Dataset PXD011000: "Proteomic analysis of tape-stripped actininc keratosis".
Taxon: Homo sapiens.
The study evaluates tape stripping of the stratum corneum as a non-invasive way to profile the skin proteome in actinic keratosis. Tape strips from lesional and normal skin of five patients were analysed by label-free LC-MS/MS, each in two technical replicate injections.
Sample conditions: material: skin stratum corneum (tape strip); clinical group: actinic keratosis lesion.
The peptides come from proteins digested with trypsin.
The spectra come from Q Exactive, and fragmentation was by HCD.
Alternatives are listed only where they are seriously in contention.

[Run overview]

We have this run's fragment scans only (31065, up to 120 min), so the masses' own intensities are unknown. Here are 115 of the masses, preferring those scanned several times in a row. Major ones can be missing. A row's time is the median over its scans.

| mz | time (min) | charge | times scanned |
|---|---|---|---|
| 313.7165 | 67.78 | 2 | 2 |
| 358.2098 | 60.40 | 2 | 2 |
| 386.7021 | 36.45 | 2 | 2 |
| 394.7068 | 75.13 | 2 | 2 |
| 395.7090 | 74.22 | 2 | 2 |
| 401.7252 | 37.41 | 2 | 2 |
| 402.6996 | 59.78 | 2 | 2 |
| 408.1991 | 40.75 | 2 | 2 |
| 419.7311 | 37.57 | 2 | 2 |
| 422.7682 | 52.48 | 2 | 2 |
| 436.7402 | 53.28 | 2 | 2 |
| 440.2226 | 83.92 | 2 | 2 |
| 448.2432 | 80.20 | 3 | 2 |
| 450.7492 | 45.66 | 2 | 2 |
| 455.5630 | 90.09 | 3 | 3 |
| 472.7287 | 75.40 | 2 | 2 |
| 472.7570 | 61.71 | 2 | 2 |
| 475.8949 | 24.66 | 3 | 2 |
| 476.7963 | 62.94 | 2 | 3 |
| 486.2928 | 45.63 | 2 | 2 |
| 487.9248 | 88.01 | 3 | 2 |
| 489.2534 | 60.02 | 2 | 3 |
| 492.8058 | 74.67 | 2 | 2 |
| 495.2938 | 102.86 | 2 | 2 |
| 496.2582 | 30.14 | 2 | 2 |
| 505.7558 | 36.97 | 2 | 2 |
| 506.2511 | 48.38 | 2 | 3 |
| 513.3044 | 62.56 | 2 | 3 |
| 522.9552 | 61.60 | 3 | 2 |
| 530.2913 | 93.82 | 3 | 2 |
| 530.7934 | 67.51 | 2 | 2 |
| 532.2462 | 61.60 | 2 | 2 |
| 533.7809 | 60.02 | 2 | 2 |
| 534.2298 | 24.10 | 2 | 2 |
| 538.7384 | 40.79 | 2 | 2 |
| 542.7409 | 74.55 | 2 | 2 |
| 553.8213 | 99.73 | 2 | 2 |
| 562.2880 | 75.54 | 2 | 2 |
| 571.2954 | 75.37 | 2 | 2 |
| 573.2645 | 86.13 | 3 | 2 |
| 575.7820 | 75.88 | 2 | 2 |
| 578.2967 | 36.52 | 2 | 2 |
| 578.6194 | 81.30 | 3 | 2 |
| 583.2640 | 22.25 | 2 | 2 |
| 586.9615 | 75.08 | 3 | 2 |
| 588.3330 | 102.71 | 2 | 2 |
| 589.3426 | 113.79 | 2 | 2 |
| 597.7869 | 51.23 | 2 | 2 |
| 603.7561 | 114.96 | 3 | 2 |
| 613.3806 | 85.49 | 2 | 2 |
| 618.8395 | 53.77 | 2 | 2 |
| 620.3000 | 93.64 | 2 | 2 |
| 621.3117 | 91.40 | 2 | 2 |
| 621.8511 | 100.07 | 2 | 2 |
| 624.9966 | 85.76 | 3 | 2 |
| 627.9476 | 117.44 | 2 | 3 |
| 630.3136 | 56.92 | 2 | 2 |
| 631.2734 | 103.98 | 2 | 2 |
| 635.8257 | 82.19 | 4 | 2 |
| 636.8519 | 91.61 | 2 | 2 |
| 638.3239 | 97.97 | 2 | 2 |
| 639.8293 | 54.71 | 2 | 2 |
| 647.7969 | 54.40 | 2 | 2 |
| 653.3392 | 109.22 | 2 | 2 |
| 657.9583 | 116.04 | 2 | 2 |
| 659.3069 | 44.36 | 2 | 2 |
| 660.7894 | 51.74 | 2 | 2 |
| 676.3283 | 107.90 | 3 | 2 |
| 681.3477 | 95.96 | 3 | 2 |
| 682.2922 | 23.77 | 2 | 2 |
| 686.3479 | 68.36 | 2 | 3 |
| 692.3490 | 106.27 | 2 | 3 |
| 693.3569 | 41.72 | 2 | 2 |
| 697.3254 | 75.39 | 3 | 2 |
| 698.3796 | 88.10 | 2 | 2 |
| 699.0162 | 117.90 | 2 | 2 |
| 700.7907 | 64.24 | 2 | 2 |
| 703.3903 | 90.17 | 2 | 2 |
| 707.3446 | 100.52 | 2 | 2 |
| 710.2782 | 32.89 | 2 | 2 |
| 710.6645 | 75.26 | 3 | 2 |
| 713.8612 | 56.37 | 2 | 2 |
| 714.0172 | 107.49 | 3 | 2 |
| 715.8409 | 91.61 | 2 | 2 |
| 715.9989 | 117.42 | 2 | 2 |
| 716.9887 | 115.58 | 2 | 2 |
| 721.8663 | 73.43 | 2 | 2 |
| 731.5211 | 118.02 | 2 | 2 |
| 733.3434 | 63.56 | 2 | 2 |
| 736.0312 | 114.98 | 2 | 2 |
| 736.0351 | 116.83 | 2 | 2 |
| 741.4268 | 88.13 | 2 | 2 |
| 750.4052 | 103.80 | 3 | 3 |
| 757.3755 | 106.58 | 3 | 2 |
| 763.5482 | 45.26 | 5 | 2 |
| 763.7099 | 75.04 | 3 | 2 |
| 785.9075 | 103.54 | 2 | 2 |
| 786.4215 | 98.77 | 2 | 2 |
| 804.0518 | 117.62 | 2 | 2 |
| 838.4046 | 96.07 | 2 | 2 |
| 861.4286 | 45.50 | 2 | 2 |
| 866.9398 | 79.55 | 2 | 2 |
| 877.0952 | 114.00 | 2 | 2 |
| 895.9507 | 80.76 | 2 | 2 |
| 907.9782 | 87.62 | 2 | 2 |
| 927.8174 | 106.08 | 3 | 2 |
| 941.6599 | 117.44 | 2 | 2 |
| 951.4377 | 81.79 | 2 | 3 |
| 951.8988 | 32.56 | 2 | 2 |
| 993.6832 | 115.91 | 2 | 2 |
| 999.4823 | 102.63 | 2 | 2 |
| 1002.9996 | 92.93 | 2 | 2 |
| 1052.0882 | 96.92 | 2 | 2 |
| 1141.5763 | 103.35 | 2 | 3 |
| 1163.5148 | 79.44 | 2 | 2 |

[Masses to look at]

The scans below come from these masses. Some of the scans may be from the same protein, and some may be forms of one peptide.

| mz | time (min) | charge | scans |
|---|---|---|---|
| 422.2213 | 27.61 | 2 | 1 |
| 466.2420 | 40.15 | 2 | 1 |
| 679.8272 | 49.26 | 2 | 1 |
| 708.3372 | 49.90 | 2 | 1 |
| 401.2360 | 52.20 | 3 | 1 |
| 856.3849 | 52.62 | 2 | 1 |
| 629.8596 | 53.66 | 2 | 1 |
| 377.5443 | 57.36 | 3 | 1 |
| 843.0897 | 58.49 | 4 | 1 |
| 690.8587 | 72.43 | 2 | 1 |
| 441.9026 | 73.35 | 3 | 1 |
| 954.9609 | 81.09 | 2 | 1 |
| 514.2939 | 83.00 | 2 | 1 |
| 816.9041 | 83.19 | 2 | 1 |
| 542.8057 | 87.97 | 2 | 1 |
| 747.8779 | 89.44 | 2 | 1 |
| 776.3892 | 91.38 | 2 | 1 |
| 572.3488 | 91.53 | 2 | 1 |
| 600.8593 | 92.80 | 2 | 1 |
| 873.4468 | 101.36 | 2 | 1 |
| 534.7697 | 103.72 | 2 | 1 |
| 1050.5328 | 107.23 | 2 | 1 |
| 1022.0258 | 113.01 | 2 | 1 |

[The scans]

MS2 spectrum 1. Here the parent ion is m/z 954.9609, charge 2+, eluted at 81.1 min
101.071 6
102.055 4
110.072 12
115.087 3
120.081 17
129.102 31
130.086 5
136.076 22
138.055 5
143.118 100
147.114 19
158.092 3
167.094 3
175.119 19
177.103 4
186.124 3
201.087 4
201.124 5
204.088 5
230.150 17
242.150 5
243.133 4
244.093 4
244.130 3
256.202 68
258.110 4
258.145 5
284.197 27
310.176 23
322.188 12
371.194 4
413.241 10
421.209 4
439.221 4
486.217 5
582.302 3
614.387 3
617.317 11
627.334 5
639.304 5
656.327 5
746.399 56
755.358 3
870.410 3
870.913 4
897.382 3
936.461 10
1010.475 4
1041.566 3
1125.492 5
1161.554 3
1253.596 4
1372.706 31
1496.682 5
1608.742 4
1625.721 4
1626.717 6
Ranked matches:
  (cam)-ILENEKDLEEAEEYK | leaning, 75%
Protein: Tubulin-specific chaperone A (TBCA, O75347), if the peptide is right
Peak identities: Imm-E at 102.055; y1-H2O at 129.102; y1-NH3 at 130.086; Imm-Y at 136.076; a1 at 143.118; y1 at 147.114; int. EA at 201.087; int. EK-CO at 230.150; int. LE at 243.133; int. EN at 244.093; int. KD at 244.130; a2 at 256.202; int. EK at 258.145; b2 at 284.197; y2 at 310.176; b3 at 413.241; y3-H2O at 421.209; y3 at 439.221; y5 at 639.304; b5 at 656.327; y7 at 897.382; y8 at 1010.475; y9 at 1125.492; y10 at 1253.596; y12 at 1496.682; y13 at 1625.721; y13 13C at 1626.717

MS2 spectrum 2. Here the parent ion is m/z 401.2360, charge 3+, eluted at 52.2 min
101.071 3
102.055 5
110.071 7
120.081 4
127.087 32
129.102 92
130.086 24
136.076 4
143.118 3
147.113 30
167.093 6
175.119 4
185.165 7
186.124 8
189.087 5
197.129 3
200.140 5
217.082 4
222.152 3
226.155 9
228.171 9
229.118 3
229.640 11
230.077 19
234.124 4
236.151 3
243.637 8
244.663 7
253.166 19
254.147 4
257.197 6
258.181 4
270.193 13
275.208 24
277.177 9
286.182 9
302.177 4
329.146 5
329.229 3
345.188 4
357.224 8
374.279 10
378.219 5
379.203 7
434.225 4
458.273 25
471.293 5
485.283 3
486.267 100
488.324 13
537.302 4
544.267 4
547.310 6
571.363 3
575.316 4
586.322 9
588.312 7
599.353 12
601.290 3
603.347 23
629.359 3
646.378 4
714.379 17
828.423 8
Ranked matches:
  LRSEIDNVKK | confident, 99%
Protein: Keratin, type II cytoskeletal 1 (KRT1, P04264) (or a close relative)
Peak identities: Imm-E at 102.055; b2-NH3^2+ at 127.087; y1-H2O at 129.102; y1-NH3 at 130.086; y1 at 147.113; int. SE-CO at 189.087; int. SE at 217.082; int. VK at 228.171; int. ID at 229.118; int. DN at 230.077; y4-NH3^2+ at 236.151; b4^2+ at 243.637; y4^2+ at 244.663; b2-NH3 at 253.166; y2-H2O at 257.197; y2-NH3 at 258.181; b2 at 270.193; y2 at 275.208; y5^2+ at 302.177; int. DNV at 329.146; a3 at 329.229; b3 at 357.224; y3 at 374.279; a4 at 458.273; y4-NH3 at 471.293; b4 at 486.267; y4 at 488.324; y5-NH3 at 586.322; b5 at 599.353; y5 at 603.347; b6 at 714.379; b7 at 828.423

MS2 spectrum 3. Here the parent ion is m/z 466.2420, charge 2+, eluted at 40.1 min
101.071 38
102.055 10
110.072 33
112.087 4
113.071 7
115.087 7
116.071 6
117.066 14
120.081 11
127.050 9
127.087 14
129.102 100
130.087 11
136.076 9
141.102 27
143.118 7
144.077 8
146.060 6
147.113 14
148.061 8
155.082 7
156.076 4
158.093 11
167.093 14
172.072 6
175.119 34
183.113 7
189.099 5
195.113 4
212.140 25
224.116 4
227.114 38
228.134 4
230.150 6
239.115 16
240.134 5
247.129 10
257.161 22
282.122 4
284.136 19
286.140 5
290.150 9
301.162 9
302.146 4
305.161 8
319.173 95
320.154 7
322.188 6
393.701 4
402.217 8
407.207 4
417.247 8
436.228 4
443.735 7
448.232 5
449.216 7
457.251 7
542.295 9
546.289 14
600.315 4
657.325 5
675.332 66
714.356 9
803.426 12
Ranked matches: unknown

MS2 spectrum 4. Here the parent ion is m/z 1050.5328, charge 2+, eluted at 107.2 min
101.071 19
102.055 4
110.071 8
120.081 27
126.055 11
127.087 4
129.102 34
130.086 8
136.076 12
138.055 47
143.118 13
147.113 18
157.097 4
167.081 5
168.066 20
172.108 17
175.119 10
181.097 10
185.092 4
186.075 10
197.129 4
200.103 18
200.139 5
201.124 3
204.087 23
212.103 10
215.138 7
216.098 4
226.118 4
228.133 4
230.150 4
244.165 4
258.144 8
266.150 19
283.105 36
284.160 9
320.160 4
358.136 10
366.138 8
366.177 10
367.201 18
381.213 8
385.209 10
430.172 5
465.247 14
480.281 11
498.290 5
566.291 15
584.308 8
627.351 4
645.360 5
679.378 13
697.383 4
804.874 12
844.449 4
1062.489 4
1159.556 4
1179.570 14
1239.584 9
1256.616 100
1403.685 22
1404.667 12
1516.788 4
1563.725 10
Ranked matches:
  ANPTVTLFPPSSEE(cam)LQANK | doubtful, 20%
  ANPTVTLFPPSSE(cam)ELQANK | doubtful, 20%
Too few site-determining ions to place the modification firmly.
Protein: Immunoglobulin lambda-1 light chain (P0DOX8) (or a close relative), if the peptide is right
Peak identities, taking the likeliest candidate: Imm-Q at 101.071; Imm-E at 102.055; Imm-F at 120.081; y1-H2O at 129.102; y1-NH3 at 130.086; y1 at 147.113; b4-H2O at 366.177; b5-H2O at 465.247; b6-H2O at 566.291; b6 at 584.308; b7-H2O at 679.378; b7 at 697.383; b8 at 844.449; y9 at 1062.489; y10 at 1159.556; y11-NH3 at 1239.584; y11 at 1256.616; y12 at 1403.685; y13 at 1516.788

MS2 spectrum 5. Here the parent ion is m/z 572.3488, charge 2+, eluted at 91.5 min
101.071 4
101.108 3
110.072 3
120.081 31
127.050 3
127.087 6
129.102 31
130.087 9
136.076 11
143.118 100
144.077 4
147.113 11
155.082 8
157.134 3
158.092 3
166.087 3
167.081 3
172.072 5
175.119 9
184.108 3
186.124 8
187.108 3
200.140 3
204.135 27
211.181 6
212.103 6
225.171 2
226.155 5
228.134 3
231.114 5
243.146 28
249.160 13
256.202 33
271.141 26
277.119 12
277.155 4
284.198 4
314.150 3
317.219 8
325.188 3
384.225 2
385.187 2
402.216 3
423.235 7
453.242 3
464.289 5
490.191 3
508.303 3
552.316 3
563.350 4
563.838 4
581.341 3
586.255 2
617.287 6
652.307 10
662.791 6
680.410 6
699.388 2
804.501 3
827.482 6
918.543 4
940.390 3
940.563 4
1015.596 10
Ranked matches:
  KPNLQVFLGK | confident, 99%
Protein: Kallikrein-6 (KLK6, Q92876)
Peak identities: Imm-Q at 101.071; a1 at 101.108; Imm-F at 120.081; y1-H2O at 129.102; y1-NH3 at 130.087; y1 at 147.113; y2-H2O at 186.124; y2-NH3 at 187.108; y2 at 204.135; b2 at 226.155; y3 at 317.219; int. PNL at 325.188; y4 at 464.289; y9^2+ at 508.303; int. PNLQV at 552.316; precursor-NH3^2+ at 563.838; b5 at 581.341; b6 at 680.410; int. PNLQVF at 699.388; y7 at 804.501; b7 at 827.482; y8 at 918.543; b8 at 940.563; y9 at 1015.596

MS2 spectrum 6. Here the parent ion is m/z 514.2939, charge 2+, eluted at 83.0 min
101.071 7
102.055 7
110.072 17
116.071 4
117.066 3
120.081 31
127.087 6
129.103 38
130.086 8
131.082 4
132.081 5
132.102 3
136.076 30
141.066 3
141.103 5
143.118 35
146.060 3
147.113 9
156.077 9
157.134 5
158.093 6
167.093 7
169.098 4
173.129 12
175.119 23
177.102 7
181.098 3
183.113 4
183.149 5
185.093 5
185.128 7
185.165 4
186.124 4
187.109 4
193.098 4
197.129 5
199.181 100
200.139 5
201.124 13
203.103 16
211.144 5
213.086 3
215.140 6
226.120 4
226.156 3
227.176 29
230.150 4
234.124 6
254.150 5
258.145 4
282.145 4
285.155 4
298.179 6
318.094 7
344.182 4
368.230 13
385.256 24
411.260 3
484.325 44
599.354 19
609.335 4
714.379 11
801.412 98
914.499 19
Ranked matches:
  ILSDDVPIR | confident, 99%
Protein: UV excision repair protein RAD23 homolog A (RAD23A, P54725)
Peak identities: y1-NH3 at 158.093; int. LS-CO at 173.129; y1 at 175.119; int. LS-H2O at 183.113; int. PI-CO at 183.149; int. VP at 197.129; a2 at 199.181; int. LS at 201.124; int. PI at 211.144; b2 at 227.176; int. SDD at 318.094; y3-NH3 at 368.230; y3 at 385.256; y4 at 484.325; y5 at 599.354; y6 at 714.379; y7 at 801.412; y8 at 914.499

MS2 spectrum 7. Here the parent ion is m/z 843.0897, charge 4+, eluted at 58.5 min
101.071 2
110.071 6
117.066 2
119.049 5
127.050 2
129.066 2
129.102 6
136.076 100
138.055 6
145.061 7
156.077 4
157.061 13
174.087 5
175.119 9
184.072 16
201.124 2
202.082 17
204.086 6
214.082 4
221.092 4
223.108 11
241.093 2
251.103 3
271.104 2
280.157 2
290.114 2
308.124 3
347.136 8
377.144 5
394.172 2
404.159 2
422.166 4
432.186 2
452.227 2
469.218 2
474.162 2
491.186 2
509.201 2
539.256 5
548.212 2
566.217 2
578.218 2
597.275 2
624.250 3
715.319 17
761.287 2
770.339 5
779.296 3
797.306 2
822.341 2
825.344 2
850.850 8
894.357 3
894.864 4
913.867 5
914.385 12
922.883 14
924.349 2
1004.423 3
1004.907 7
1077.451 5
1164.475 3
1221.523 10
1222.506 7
Ranked matches:
  (cam)-GSYGSGGSSYGSGGGSYGSGGGGGGHGSYGSGSSSGGYR | doubtful, 35%
Protein: Keratin, type II cytoskeletal 1 (KRT1, P04264) (or a close relative), if the peptide is right
Peak identities: Imm-H at 110.071; int. GS-CO at 117.066; int. GS-H2O at 127.050; Imm-Y at 136.076; int. GS at 145.061; a2 at 174.087; y1 at 175.119; b2-H2O at 184.072; b2 at 202.082; int. YG at 221.092; int. SY-CO at 223.108; int. SY at 251.103; int. SYG-H2O at 290.114; int. SYG at 308.124; b3-H2O at 347.136; a4 at 394.172; b4-H2O at 404.159; b4 at 422.166; y4 at 452.227; b5-H2O at 491.186; b5 at 509.201; y5 at 539.256; b6-H2O at 548.212; b6 at 566.217; y8 at 770.339; b9-H2O at 779.296; b9 at 797.306; y19^2+ at 822.341; y20^2+ at 850.850; y21^2+ at 894.357; y21^2+ 13C at 894.864; y22-H2O^2+ at 913.867; y10 at 914.385; y22^2+ at 922.883; y23^2+ at 1004.423; y11 at 1077.451; y12 at 1164.475; y13 at 1221.523

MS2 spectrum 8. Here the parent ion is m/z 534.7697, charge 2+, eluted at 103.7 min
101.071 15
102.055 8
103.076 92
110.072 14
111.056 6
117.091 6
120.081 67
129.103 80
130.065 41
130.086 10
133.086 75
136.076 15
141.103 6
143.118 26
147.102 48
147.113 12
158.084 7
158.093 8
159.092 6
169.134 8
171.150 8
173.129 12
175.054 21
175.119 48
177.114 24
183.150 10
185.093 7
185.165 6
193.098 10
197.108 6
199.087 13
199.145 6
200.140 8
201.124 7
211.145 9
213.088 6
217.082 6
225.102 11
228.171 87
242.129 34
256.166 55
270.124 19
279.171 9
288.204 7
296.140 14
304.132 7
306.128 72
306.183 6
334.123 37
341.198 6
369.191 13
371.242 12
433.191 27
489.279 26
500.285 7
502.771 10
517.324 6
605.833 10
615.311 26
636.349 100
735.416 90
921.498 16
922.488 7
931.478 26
Ranked matches:
  M(ox)WVFSNLR | confident, 99%
Protein: Lymphocyte antigen 6 complex locus protein G6c (LY6G6C, O95867)
Peak identities: Imm-F at 120.081; y1-NH3 at 158.093; Imm-W at 159.092; y1 at 175.119; b2-CH4SO at 270.124; y2 at 288.204; a2 at 306.128; b2 at 334.123; b3-CH4SO at 369.191; b3 at 433.191; y4 at 489.279; precursor-CH4SO^2+ at 502.771; y5 at 636.349; y6 at 735.416; y7 at 921.498

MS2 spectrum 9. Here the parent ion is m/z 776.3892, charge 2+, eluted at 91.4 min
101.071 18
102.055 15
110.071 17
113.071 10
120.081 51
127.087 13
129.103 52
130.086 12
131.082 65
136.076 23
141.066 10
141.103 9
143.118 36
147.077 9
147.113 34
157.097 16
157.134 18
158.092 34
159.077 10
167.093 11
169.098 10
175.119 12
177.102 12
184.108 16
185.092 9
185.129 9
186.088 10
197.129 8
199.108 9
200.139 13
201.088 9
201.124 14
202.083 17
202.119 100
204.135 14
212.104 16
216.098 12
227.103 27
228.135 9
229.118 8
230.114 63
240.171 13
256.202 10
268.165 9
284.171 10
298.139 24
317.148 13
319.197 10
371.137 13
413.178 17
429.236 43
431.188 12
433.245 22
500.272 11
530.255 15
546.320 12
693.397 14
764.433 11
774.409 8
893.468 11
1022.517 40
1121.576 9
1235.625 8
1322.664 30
Ranked matches:
  (cam)-TASNVEEAFINTAK | fairly confident, 90%
Protein: Ras-related protein Rab-2A (RAB2A, P61019)
Peak identities: Imm-E at 102.055; Imm-F at 120.081; y1-H2O at 129.103; y1-NH3 at 130.086; a1 at 131.082; y1 at 147.113; b1 at 159.077; y2-H2O at 200.139; int. EA at 201.088; y2-NH3 at 201.124; int. SN at 202.083; a2 at 202.119; b2-H2O at 212.104; int. NT at 216.098; int. IN at 228.135; int. VE at 229.118; b2 at 230.114; b3 at 317.148; y3 at 319.197; b4-H2O at 413.178; b4 at 431.188; y4 at 433.245; b5 at 530.255; y5 at 546.320; y6 at 693.397; y7 at 764.433; y8 at 893.468; y9 at 1022.517; y10 at 1121.576; y11 at 1235.625; y12 at 1322.664

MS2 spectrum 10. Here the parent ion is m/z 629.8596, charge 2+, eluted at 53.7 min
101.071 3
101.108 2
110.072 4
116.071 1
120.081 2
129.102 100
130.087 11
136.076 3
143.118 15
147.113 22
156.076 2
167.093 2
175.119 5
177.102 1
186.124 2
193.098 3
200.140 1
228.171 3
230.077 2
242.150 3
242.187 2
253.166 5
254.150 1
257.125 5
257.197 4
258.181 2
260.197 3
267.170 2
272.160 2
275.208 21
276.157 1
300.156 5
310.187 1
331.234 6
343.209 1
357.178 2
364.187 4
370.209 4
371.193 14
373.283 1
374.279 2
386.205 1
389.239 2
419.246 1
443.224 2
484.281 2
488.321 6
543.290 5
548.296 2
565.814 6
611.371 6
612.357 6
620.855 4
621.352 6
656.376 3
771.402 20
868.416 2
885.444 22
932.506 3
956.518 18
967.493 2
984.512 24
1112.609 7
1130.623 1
Compared with scan 2, this peptide measures about 57.02 Da heavier. The peaks in common include that scan's y1, y2, y3 and y4. Shifted by that mass: scan 2's b4 to 543.290, b5 to 656.376, b6 to 771.402, b7 to 885.444.
Ranked matches:
  (cam)-LRSEIDNVKK | leaning, 70%
Protein: Keratin, type II cytoskeletal 1 (KRT1, P04264) (or a close relative), if the peptide is right
Peak identities: Imm-K at 101.108; y1-H2O at 129.102; y1-NH3 at 130.087; a1 at 143.118; y1 at 147.113; int. VK at 228.171; int. DN at 230.077; y2-H2O at 257.197; y2-NH3 at 258.181; y2 at 275.208; b2-NH3 at 310.187; y3 at 374.279; b6^2+ at 386.205; b7^2+ at 443.224; y4 at 488.321; b4 at 543.290; b9-NH3^2+ at 548.296; precursor-H2O^2+ at 620.855; precursor-NH3^2+ at 621.352; b5 at 656.376; b6 at 771.402; b7-NH3 at 868.416; b7 at 885.444; y8 at 932.506; a8 at 956.518; b8-NH3 at 967.493; b8 at 984.512; b9 at 1112.609

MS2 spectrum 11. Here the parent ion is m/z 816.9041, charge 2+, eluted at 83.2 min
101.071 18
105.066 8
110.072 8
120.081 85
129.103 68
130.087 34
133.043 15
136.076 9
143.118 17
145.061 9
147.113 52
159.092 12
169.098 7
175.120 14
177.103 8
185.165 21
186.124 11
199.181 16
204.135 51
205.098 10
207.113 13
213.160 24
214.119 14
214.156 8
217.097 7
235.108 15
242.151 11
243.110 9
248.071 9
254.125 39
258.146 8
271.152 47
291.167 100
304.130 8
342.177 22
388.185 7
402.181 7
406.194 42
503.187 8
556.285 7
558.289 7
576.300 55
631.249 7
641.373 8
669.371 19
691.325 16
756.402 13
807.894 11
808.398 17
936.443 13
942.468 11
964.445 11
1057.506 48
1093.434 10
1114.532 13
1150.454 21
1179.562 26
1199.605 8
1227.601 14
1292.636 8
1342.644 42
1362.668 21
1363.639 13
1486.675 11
Ranked matches:
  NRPTSISWDGLDSGK | confident, 99%
Protein: Phosphatidylethanolamine-binding protein 1 (PEBP1, P30086)
Peak identities: y1-H2O at 129.103; y1-NH3 at 130.087; int. SG at 145.061; y1 at 147.113; Imm-W at 159.092; y2-H2O at 186.124; y2 at 204.135; b2-NH3 at 254.125; b2 at 271.152; y3 at 291.167; y4-H2O at 388.185; y4 at 406.194; b5 at 556.285; y6-H2O at 558.289; y6 at 576.300; a6 at 641.373; b6 at 669.371; y7 at 691.325; b7 at 756.402; precursor-H2O^2+ at 807.894; precursor-NH3^2+ at 808.398; y9 at 964.445; b9 at 1057.506; b10 at 1114.532; b12 at 1342.644; y13 at 1362.668

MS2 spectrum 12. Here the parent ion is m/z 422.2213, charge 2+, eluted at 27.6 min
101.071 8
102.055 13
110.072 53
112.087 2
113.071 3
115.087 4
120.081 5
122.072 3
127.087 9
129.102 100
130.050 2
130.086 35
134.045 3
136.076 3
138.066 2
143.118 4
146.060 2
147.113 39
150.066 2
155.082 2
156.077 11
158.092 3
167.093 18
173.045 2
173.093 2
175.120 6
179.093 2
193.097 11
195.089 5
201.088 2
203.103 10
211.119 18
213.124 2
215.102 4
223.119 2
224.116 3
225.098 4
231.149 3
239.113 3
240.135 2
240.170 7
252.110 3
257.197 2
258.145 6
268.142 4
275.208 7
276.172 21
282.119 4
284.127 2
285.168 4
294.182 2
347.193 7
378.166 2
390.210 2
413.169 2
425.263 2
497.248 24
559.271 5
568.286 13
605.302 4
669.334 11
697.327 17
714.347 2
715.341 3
Ranked matches:
  (cam)-ARPDAEK | doubtful, 30%
Protein: Actin-related protein 2/3 complex subunit 2 (ARPC2, O15144), if the peptide is right
Peak identities: a1 at 101.071; Imm-E at 102.055; Imm-R-NH3 at 112.087; y1-H2O at 129.102; y1-NH3 at 130.086; y1 at 147.113; y2-H2O at 258.145; b2-NH3 at 268.142; int. PDA at 284.127; b2 at 285.168; y3 at 347.193; int. PDAE at 413.169; b4 at 497.248; y5 at 559.271; b5 at 568.286; a6 at 669.334; b6 at 697.327

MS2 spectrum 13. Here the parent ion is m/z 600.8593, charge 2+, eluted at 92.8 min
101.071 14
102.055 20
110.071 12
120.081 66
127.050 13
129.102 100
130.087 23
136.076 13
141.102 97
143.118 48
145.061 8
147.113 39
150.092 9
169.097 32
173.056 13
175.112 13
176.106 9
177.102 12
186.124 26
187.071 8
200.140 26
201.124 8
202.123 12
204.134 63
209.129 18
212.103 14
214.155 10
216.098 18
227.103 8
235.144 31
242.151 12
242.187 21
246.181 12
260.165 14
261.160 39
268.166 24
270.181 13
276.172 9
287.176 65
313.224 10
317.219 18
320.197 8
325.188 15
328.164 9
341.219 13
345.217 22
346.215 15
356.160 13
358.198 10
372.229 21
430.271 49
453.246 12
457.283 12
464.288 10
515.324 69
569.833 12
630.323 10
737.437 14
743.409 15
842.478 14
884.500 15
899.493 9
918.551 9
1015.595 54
Relative to scan 5, the neutral mass is about 57.02 Da heavier. Recurring here: that scan's y1, y2, y3, y4, y8 and y9. Moved by the same mass: scan 5's b6 to 737.437, b7 to 884.500.
Ranked matches:
  (cam)-KPNLQVFLGK | leaning, 80%
  K(cam)PNLQVFLGK | doubtful, 10%
Too few site-determining ions to place the modification firmly.
Protein: Kallikrein-6 (KLK6, Q92876)
Peak identities, taking the likeliest candidate: Imm-Q at 101.071; Imm-F at 120.081; y1-H2O at 129.102; y1-NH3 at 130.087; y1 at 147.113; b1 at 186.124; y2 at 204.134; y3 at 317.219; int. PNL at 325.188; int. LQV at 341.219; y6^2+ at 346.215; int. PNLQ at 453.246; y4 at 464.288; b6 at 737.437; b7 at 884.500; y8 at 918.551; y9 at 1015.595

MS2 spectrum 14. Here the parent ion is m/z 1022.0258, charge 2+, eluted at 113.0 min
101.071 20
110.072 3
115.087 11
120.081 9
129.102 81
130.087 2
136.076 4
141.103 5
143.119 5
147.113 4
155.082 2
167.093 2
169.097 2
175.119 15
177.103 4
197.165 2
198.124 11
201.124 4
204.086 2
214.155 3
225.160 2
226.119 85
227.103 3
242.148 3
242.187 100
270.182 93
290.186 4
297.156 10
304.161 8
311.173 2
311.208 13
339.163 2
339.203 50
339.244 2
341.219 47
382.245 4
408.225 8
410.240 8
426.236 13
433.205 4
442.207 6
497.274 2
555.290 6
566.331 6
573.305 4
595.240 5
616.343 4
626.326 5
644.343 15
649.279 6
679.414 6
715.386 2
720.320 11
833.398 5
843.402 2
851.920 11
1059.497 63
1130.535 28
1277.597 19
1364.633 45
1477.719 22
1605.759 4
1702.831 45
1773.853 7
Ranked matches:
  (cam)-VLAPQISFAPEIASEEER | leaning, 75%
Protein: Ribosyldihydronicotinamide dehydrogenase [quinone] (NQO2, P16083), if the peptide is right
Peak identities: Imm-Q at 101.071; Imm-F at 120.081; a1 at 129.102; int. AP-CO at 141.103; int. AP at 169.097; y1 at 175.119; int. PQ-CO at 198.124; int. IS at 201.124; int. QI-CO at 214.155; int. PQ at 226.119; int. PE at 227.103; int. QI at 242.148; a2 at 242.187; b2 at 270.182; int. APQ at 297.156; y2 at 304.161; int. PQI at 339.203; b3 at 341.219; int. LAPQ at 410.240; int. PQIS at 426.236; y3 at 433.205; b5 at 566.331; int. PQISF at 573.305; int. PQISFA at 644.343; y5 at 649.279; b6 at 679.414; y6 at 720.320; y7 at 833.398; y15-NH3^2+ at 843.402; y15^2+ at 851.920; y9 at 1059.497; y10 at 1130.535; y11 at 1277.597; y12 at 1364.633; y13 at 1477.719; y15 at 1702.831; y16 at 1773.853

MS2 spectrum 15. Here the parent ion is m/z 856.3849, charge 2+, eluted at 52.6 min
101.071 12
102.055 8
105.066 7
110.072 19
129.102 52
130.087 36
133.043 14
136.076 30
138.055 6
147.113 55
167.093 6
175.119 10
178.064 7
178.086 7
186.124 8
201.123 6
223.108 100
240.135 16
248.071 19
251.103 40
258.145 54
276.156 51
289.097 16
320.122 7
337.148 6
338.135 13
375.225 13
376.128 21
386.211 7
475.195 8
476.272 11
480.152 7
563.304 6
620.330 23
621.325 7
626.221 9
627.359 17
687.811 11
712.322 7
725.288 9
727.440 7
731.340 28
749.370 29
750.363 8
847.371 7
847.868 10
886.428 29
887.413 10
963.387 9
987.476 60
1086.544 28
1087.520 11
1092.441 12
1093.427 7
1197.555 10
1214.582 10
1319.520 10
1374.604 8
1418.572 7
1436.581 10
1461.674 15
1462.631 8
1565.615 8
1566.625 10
Ranked matches:
  SYSC(cam)QVTHEGSTVEK | confident, 99%
Protein: Immunoglobulin lambda-1 light chain (P0DOX8) (or a close relative)
Peak identities: Imm-Q at 101.071; Imm-E at 102.055; Imm-H at 110.072; y1-H2O at 129.102; y1-NH3 at 130.087; Imm-C(cam) at 133.043; Imm-Y at 136.076; y1 at 147.113; int. VT at 201.123; a2 at 223.108; int. SC(cam) at 248.071; b2 at 251.103; y2-H2O at 258.145; y2 at 276.156; int. C(cam)Q at 289.097; b3-H2O at 320.122; b3 at 338.135; y3 at 375.225; int. SC(cam)Q at 376.128; int. SC(cam)QV at 475.195; y4 at 476.272; b4-H2O at 480.152; y5 at 563.304; y6 at 620.330; b5 at 626.221; b6 at 725.288; y13^2+ at 731.340; y7 at 749.370; precursor-H2O^2+ at 847.371; precursor-NH3^2+ at 847.868; y8 at 886.428; y9 at 987.476; y10 at 1086.544; b9 at 1092.441; y13 at 1461.674

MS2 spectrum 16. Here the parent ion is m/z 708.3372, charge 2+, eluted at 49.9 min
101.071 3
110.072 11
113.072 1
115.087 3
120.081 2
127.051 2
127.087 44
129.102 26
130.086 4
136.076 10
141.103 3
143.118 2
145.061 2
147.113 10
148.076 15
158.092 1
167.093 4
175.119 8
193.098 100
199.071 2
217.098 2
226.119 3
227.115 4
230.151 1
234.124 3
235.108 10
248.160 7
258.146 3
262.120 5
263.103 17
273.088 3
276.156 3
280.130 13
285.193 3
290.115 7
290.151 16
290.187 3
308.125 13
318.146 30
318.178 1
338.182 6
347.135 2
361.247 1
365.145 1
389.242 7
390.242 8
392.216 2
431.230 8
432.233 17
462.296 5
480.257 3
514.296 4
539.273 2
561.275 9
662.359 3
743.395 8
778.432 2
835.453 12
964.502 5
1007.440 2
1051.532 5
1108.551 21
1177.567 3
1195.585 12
Ranked matches:
  (cam)-YSGSEGSTQTLTK | leaning, 80%
Protein: Protein S100-P (S100P, P25815), if the peptide is right
Peak identities: Imm-Q at 101.071; int. SG-H2O at 127.051; y1-H2O at 129.102; y1-NH3 at 130.086; Imm-Y at 136.076; int. SG at 145.061; y1 at 147.113; a1 at 193.098; y2-H2O at 230.151; y2 at 248.160; a2 at 280.130; b2-H2O at 290.115; b2 at 308.125; b3-H2O at 347.135; y3 at 361.247; b3 at 365.145; y4 at 462.296; y7 at 778.432; y8 at 835.453; y9 at 964.502; y10 at 1051.532; y11 at 1108.551; y12-H2O at 1177.567; y12 at 1195.585

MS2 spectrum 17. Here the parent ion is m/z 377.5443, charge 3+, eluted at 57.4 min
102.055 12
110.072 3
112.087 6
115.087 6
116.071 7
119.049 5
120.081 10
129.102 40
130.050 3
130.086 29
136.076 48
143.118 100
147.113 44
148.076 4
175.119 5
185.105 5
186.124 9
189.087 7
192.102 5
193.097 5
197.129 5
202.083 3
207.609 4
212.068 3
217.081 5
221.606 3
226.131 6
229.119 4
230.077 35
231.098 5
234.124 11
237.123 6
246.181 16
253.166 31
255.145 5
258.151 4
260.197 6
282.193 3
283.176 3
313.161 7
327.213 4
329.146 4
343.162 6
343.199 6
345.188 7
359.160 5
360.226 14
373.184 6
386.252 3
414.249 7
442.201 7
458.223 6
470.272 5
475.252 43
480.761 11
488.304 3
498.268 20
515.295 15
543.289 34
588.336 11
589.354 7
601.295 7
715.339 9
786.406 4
Ranked matches:
  (cam)-LRSEIDNVK | fairly confident, 85%
Protein: Keratin, type II cytoskeletal 1 (KRT1, P04264) (or a close relative)
Peak identities: Imm-E at 102.055; Imm-R-NH3 at 112.087; y1-H2O at 129.102; y1-NH3 at 130.086; a1 at 143.118; y1 at 147.113; int. SE-CO at 189.087; int. DN-CO at 202.083; int. SE at 217.081; int. ID at 229.119; int. DN at 230.077; y2 at 246.181; b2 at 327.213; int. DNV at 329.146; int. IDN at 343.162; y3-NH3 at 343.199; y3 at 360.226; int. RSE at 373.184; a3 at 386.252; b3 at 414.249; y4-NH3 at 458.223; y4 at 475.252; y8^2+ at 480.761; a4 at 515.295; b4 at 543.289; y5 at 588.336; y7-H2O at 786.406

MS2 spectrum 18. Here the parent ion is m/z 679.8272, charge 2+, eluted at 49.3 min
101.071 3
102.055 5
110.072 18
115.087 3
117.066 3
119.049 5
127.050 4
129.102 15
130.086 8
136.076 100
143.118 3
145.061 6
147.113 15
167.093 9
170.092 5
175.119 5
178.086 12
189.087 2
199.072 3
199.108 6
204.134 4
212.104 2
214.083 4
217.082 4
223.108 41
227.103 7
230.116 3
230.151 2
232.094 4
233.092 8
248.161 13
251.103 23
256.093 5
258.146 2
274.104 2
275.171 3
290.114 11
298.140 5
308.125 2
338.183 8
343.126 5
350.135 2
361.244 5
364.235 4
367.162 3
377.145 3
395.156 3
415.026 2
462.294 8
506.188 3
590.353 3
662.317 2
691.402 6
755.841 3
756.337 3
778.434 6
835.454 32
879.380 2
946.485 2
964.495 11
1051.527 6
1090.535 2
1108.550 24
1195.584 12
Ranked matches:
  YSGSEGSTQTLTK | confident, 99%
Protein: Protein S100-P (S100P, P25815)
Peak identities: Imm-Q at 101.071; Imm-E at 102.055; int. SG-CO at 117.066; int. SG-H2O at 127.050; y1-H2O at 129.102; y1-NH3 at 130.086; Imm-Y at 136.076; int. SG at 145.061; y1 at 147.113; int. ST at 189.087; int. SE-H2O at 199.072; int. TQ-H2O at 212.104; int. SGS-H2O at 214.083; int. SE at 217.082; a2 at 223.108; int. TQ at 230.116; y2-H2O at 230.151; int. SGS at 232.094; b2-H2O at 233.092; y2 at 248.161; b2 at 251.103; int. GSE-H2O at 256.093; int. GSE at 274.104; b3-H2O at 290.114; b3 at 308.125; y3 at 361.244; a4 at 367.162; b4-H2O at 377.145; b4 at 395.156; y4 at 462.294; b5-H2O at 506.188; y5 at 590.353; y6 at 691.402; y7 at 778.434; y8 at 835.454; y9-H2O at 946.485; y9 at 964.495; y10 at 1051.527; y11-H2O at 1090.535; y11 at 1108.550; y12 at 1195.584

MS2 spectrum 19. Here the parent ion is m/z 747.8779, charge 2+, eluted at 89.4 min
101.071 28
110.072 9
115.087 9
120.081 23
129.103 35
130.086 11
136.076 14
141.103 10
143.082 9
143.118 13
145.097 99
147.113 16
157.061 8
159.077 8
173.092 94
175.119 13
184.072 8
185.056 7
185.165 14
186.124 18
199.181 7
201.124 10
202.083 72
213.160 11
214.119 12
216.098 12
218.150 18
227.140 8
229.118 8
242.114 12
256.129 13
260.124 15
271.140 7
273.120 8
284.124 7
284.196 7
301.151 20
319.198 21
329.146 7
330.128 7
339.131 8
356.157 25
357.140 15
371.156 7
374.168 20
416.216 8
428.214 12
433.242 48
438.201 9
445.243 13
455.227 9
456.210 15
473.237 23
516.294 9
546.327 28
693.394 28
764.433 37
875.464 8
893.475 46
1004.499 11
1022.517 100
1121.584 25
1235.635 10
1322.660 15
Relative to scan 9, this peptide measures about 57.02 Da lighter. The peaks in common include that scan's y5, y6, y7, y8, y9, y10, y11 and y12. Moved by the same mass: scan 9's b2 to 173.092, b3 to 260.124, b4 to 374.168, b5 to 473.237.
Ranked matches:
  TASNVEEAFINTAK | confident, 99%
Protein: Ras-related protein Rab-2A (RAB2A, P61019)
Peak identities: Imm-F at 120.081; y1-H2O at 129.103; y1-NH3 at 130.086; a2 at 145.097; y1 at 147.113; int. AS at 159.077; b2 at 173.092; int. SN-H2O at 184.072; int. NV-CO at 186.124; y2-NH3 at 201.124; int. SN at 202.083; int. NV at 214.119; int. NT at 216.098; y2 at 218.150; int. VE at 229.118; b3-H2O at 242.114; b3 at 260.124; int. ASN at 273.120; int. SNV at 301.151; y3 at 319.198; int. EEA at 330.128; b4-H2O at 356.157; b4-NH3 at 357.140; b4 at 374.168; y4-NH3 at 416.216; y4 at 433.242; a5 at 445.243; b5-H2O at 455.227; b5-NH3 at 456.210; b5 at 473.237; y5 at 546.327; y6 at 693.394; y7 at 764.433; y8-H2O at 875.464; y8 at 893.475; y9-H2O at 1004.499; y9 at 1022.517; y10 at 1121.584; y11 at 1235.635; y12 at 1322.660

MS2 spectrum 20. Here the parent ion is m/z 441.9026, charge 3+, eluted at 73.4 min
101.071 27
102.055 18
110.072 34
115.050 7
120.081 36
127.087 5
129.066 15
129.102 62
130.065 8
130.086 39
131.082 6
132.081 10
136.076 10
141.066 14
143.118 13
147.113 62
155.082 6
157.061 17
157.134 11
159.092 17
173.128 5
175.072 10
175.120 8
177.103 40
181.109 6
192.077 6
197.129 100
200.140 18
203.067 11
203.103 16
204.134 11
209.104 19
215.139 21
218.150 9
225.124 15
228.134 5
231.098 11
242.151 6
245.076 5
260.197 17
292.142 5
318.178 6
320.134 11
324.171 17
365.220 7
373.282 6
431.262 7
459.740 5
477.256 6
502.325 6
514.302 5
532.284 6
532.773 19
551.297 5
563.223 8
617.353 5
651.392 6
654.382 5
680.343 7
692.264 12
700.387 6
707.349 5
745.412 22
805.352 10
Ranked matches:
  ELQAHGADELLK | confident, 99%
Protein: Actin-related protein 2/3 complex subunit 2 (ARPC2, O15144)
Peak identities: Imm-Q at 101.071; a1 at 102.055; Imm-H at 110.072; y1-H2O at 129.102; y1-NH3 at 130.086; y1 at 147.113; a2 at 215.139; b2-H2O at 225.124; y2 at 260.197; y3 at 373.282; y9^2+ at 477.256; y4 at 502.325; y10-H2O^2+ at 532.284; y10-NH3^2+ at 532.773; y5 at 617.353; b7 at 707.349; y7 at 745.412; b8-NH3 at 805.352

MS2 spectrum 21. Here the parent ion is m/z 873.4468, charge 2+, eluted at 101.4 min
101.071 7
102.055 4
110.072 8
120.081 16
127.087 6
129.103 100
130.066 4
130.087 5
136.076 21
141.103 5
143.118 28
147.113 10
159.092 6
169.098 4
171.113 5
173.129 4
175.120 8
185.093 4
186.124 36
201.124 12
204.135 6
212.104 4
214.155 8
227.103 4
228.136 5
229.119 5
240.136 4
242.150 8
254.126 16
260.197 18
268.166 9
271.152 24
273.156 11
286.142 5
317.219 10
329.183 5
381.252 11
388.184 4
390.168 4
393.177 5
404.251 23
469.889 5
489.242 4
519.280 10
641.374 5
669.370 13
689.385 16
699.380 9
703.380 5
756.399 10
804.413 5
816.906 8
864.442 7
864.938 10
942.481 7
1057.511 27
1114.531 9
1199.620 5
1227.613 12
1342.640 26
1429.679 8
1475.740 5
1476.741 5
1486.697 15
Compared with scan 11, the neutral mass is about 113.09 Da heavier. The peaks in common include scan 11's b2, b6, b7, b9, b10 and b12. Shifted by that mass: that scan's y1 to 260.197 (y2 here), y2 to 317.219 (y3 here), y3 to 404.251 (y4 here), y4 to 519.280 (y5 here), y6 to 689.385 (y7 here).
Ranked matches:
  NRPTSISWDGLDSGKL | confident, 99%
Protein: Phosphatidylethanolamine-binding protein 1 (PEBP1, P30086)
Peak identities: Imm-W at 159.092; b2-NH3 at 254.126; y2 at 260.197; b2 at 271.152; int. SGK at 273.156; int. PTS at 286.142; y3 at 317.219; int. DSGK at 388.184; y4 at 404.251; y5 at 519.280; a6 at 641.374; b6 at 669.370; y7 at 689.385; b7 at 756.399; y8 at 804.413; precursor-H2O^2+ at 864.442; precursor-NH3^2+ at 864.938; b8 at 942.481; b9 at 1057.511; b10 at 1114.531; a11 at 1199.620; b11 at 1227.613; b12 at 1342.640; b13 at 1429.679; y14 at 1475.740; y14 13C at 1476.741; b14 at 1486.697

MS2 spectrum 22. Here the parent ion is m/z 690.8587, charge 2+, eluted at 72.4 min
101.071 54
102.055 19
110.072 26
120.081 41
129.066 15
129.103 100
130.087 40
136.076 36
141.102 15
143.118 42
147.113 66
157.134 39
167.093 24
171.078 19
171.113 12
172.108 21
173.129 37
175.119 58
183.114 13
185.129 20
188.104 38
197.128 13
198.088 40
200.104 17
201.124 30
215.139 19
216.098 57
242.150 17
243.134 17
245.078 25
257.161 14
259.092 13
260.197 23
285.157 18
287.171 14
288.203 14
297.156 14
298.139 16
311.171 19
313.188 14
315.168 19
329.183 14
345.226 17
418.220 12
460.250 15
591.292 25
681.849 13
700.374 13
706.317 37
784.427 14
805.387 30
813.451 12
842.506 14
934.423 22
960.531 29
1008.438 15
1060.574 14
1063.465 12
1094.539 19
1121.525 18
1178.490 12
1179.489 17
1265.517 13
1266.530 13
Ranked matches:
  ELQAH(cam)GADELLK | doubtful, 20%
  ELQAHGADE(cam)LLK | doubtful, 5%
Too few site-determining ions to place the modification firmly.
Protein: Actin-related protein 2/3 complex subunit 2 (ARPC2, O15144), if the peptide is right
Peak identities, taking the likeliest candidate: Imm-Q at 101.071; a1 at 102.055; Imm-H at 110.072; y1-H2O at 129.103; y1-NH3 at 130.087; y1 at 147.113; a2 at 215.139; b2 at 243.134; y2 at 260.197; b9 at 1008.438; b10 at 1121.525

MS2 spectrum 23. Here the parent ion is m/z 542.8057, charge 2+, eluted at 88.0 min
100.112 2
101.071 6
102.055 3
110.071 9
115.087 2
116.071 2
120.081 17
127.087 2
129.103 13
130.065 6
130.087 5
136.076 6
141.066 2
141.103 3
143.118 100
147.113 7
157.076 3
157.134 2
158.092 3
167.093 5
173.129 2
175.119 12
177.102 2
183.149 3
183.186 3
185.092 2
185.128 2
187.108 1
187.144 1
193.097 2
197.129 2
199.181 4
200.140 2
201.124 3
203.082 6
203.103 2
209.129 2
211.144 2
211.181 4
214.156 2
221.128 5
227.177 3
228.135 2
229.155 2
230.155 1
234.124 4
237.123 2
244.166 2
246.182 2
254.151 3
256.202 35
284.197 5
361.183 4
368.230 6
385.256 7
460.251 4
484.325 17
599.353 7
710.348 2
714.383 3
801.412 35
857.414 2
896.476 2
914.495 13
Compared with scan 6, this peptide measures about 57.02 Da heavier. Shared peaks include scan 6's y1, y3, y4, y5, y6, y7 and y8. Moved by the same mass: that scan's b2 to 284.197.
Ranked matches:
  (cam)-ILSDDVPIR | fairly confident, 90%
Protein: UV excision repair protein RAD23 homolog A (RAD23A, P54725)
Peak identities: a1 at 143.118; y1-NH3 at 158.092; int. LS-CO at 173.129; y1 at 175.119; int. PI-CO at 183.149; int. VP at 197.129; int. LS at 201.124; int. PI at 211.144; a2 at 256.202; b2 at 284.197; y3-NH3 at 368.230; y3 at 385.256; y4 at 484.325; y5 at 599.353; y6 at 714.383; y7 at 801.412; y8 at 914.495

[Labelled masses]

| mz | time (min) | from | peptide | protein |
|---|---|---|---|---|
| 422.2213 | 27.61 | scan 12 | (cam)-ARPDAEK (only a guess) | ARPC2, if the peptide is right |
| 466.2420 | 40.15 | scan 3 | unknown | - |
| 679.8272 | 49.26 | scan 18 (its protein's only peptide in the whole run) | YSGSEGSTQTLTK | S100P (rests on one peptide) |
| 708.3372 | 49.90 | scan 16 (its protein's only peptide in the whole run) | (cam)-YSGSEGSTQTLTK (uncertain) | S100P, if the peptide is right (rests on one peptide) |
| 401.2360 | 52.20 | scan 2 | LRSEIDNVKK | KRT1 (or a close relative) |
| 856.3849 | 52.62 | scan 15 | SYSC(cam)QVTHEGSTVEK | Immunoglobulin lambda-1 light chain (P0DOX8) (or a close relative) |
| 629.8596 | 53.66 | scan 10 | (cam)-LRSEIDNVKK (uncertain) | KRT1 (or a close relative), if the peptide is right |
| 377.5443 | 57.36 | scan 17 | (cam)-LRSEIDNVK | KRT1 (or a close relative) |
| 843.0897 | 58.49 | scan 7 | (cam)-GSYGSGGSSYGSGGGSYGSGGGGGGHGSYGSGSSSGGYR (only a guess) | KRT1 (or a close relative), if the peptide is right |
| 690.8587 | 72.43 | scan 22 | ELQAH(cam)GADELLK (only a guess) | ARPC2, if the peptide is right |
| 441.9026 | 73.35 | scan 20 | ELQAHGADELLK | ARPC2 |
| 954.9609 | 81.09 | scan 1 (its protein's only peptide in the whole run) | (cam)-ILENEKDLEEAEEYK (uncertain) | TBCA, if the peptide is right (rests on one peptide) |
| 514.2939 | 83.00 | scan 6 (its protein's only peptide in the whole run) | ILSDDVPIR | RAD23A (rests on one peptide) |
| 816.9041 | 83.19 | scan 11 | NRPTSISWDGLDSGK | PEBP1 |
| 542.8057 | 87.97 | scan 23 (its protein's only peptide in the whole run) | (cam)-ILSDDVPIR | RAD23A (rests on one peptide) |
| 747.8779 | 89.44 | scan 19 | TASNVEEAFINTAK | RAB2A |
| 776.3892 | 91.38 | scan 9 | (cam)-TASNVEEAFINTAK | RAB2A |
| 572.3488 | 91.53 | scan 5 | KPNLQVFLGK | KLK6 |
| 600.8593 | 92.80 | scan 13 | (cam)-KPNLQVFLGK (site uncertain) | KLK6 |
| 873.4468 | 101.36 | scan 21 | NRPTSISWDGLDSGKL | PEBP1 |
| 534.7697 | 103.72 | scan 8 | M(ox)WVFSNLR | LY6G6C |
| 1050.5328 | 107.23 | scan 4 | ANPTVTLFPPSSEE(cam)LQANK (only a guess) | Immunoglobulin lambda-1 light chain (P0DOX8) (or a close relative), if the peptide is right |
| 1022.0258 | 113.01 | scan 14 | (cam)-VLAPQISFAPEIASEEER (uncertain) | NQO2, if the peptide is right |

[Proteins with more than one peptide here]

- Scans 2 and 17: 2 peptides of Keratin, type II cytoskeletal 1 (KRT1, P04264). These scans cover residues 408-417 of its 644 residues. Scans 7 and 10 may belong here too.
- Scans 11 and 21: 2 peptides of Phosphatidylethanolamine-binding protein 1 (PEBP1, P30086). These scans cover residues 48-63 of its 187 residues.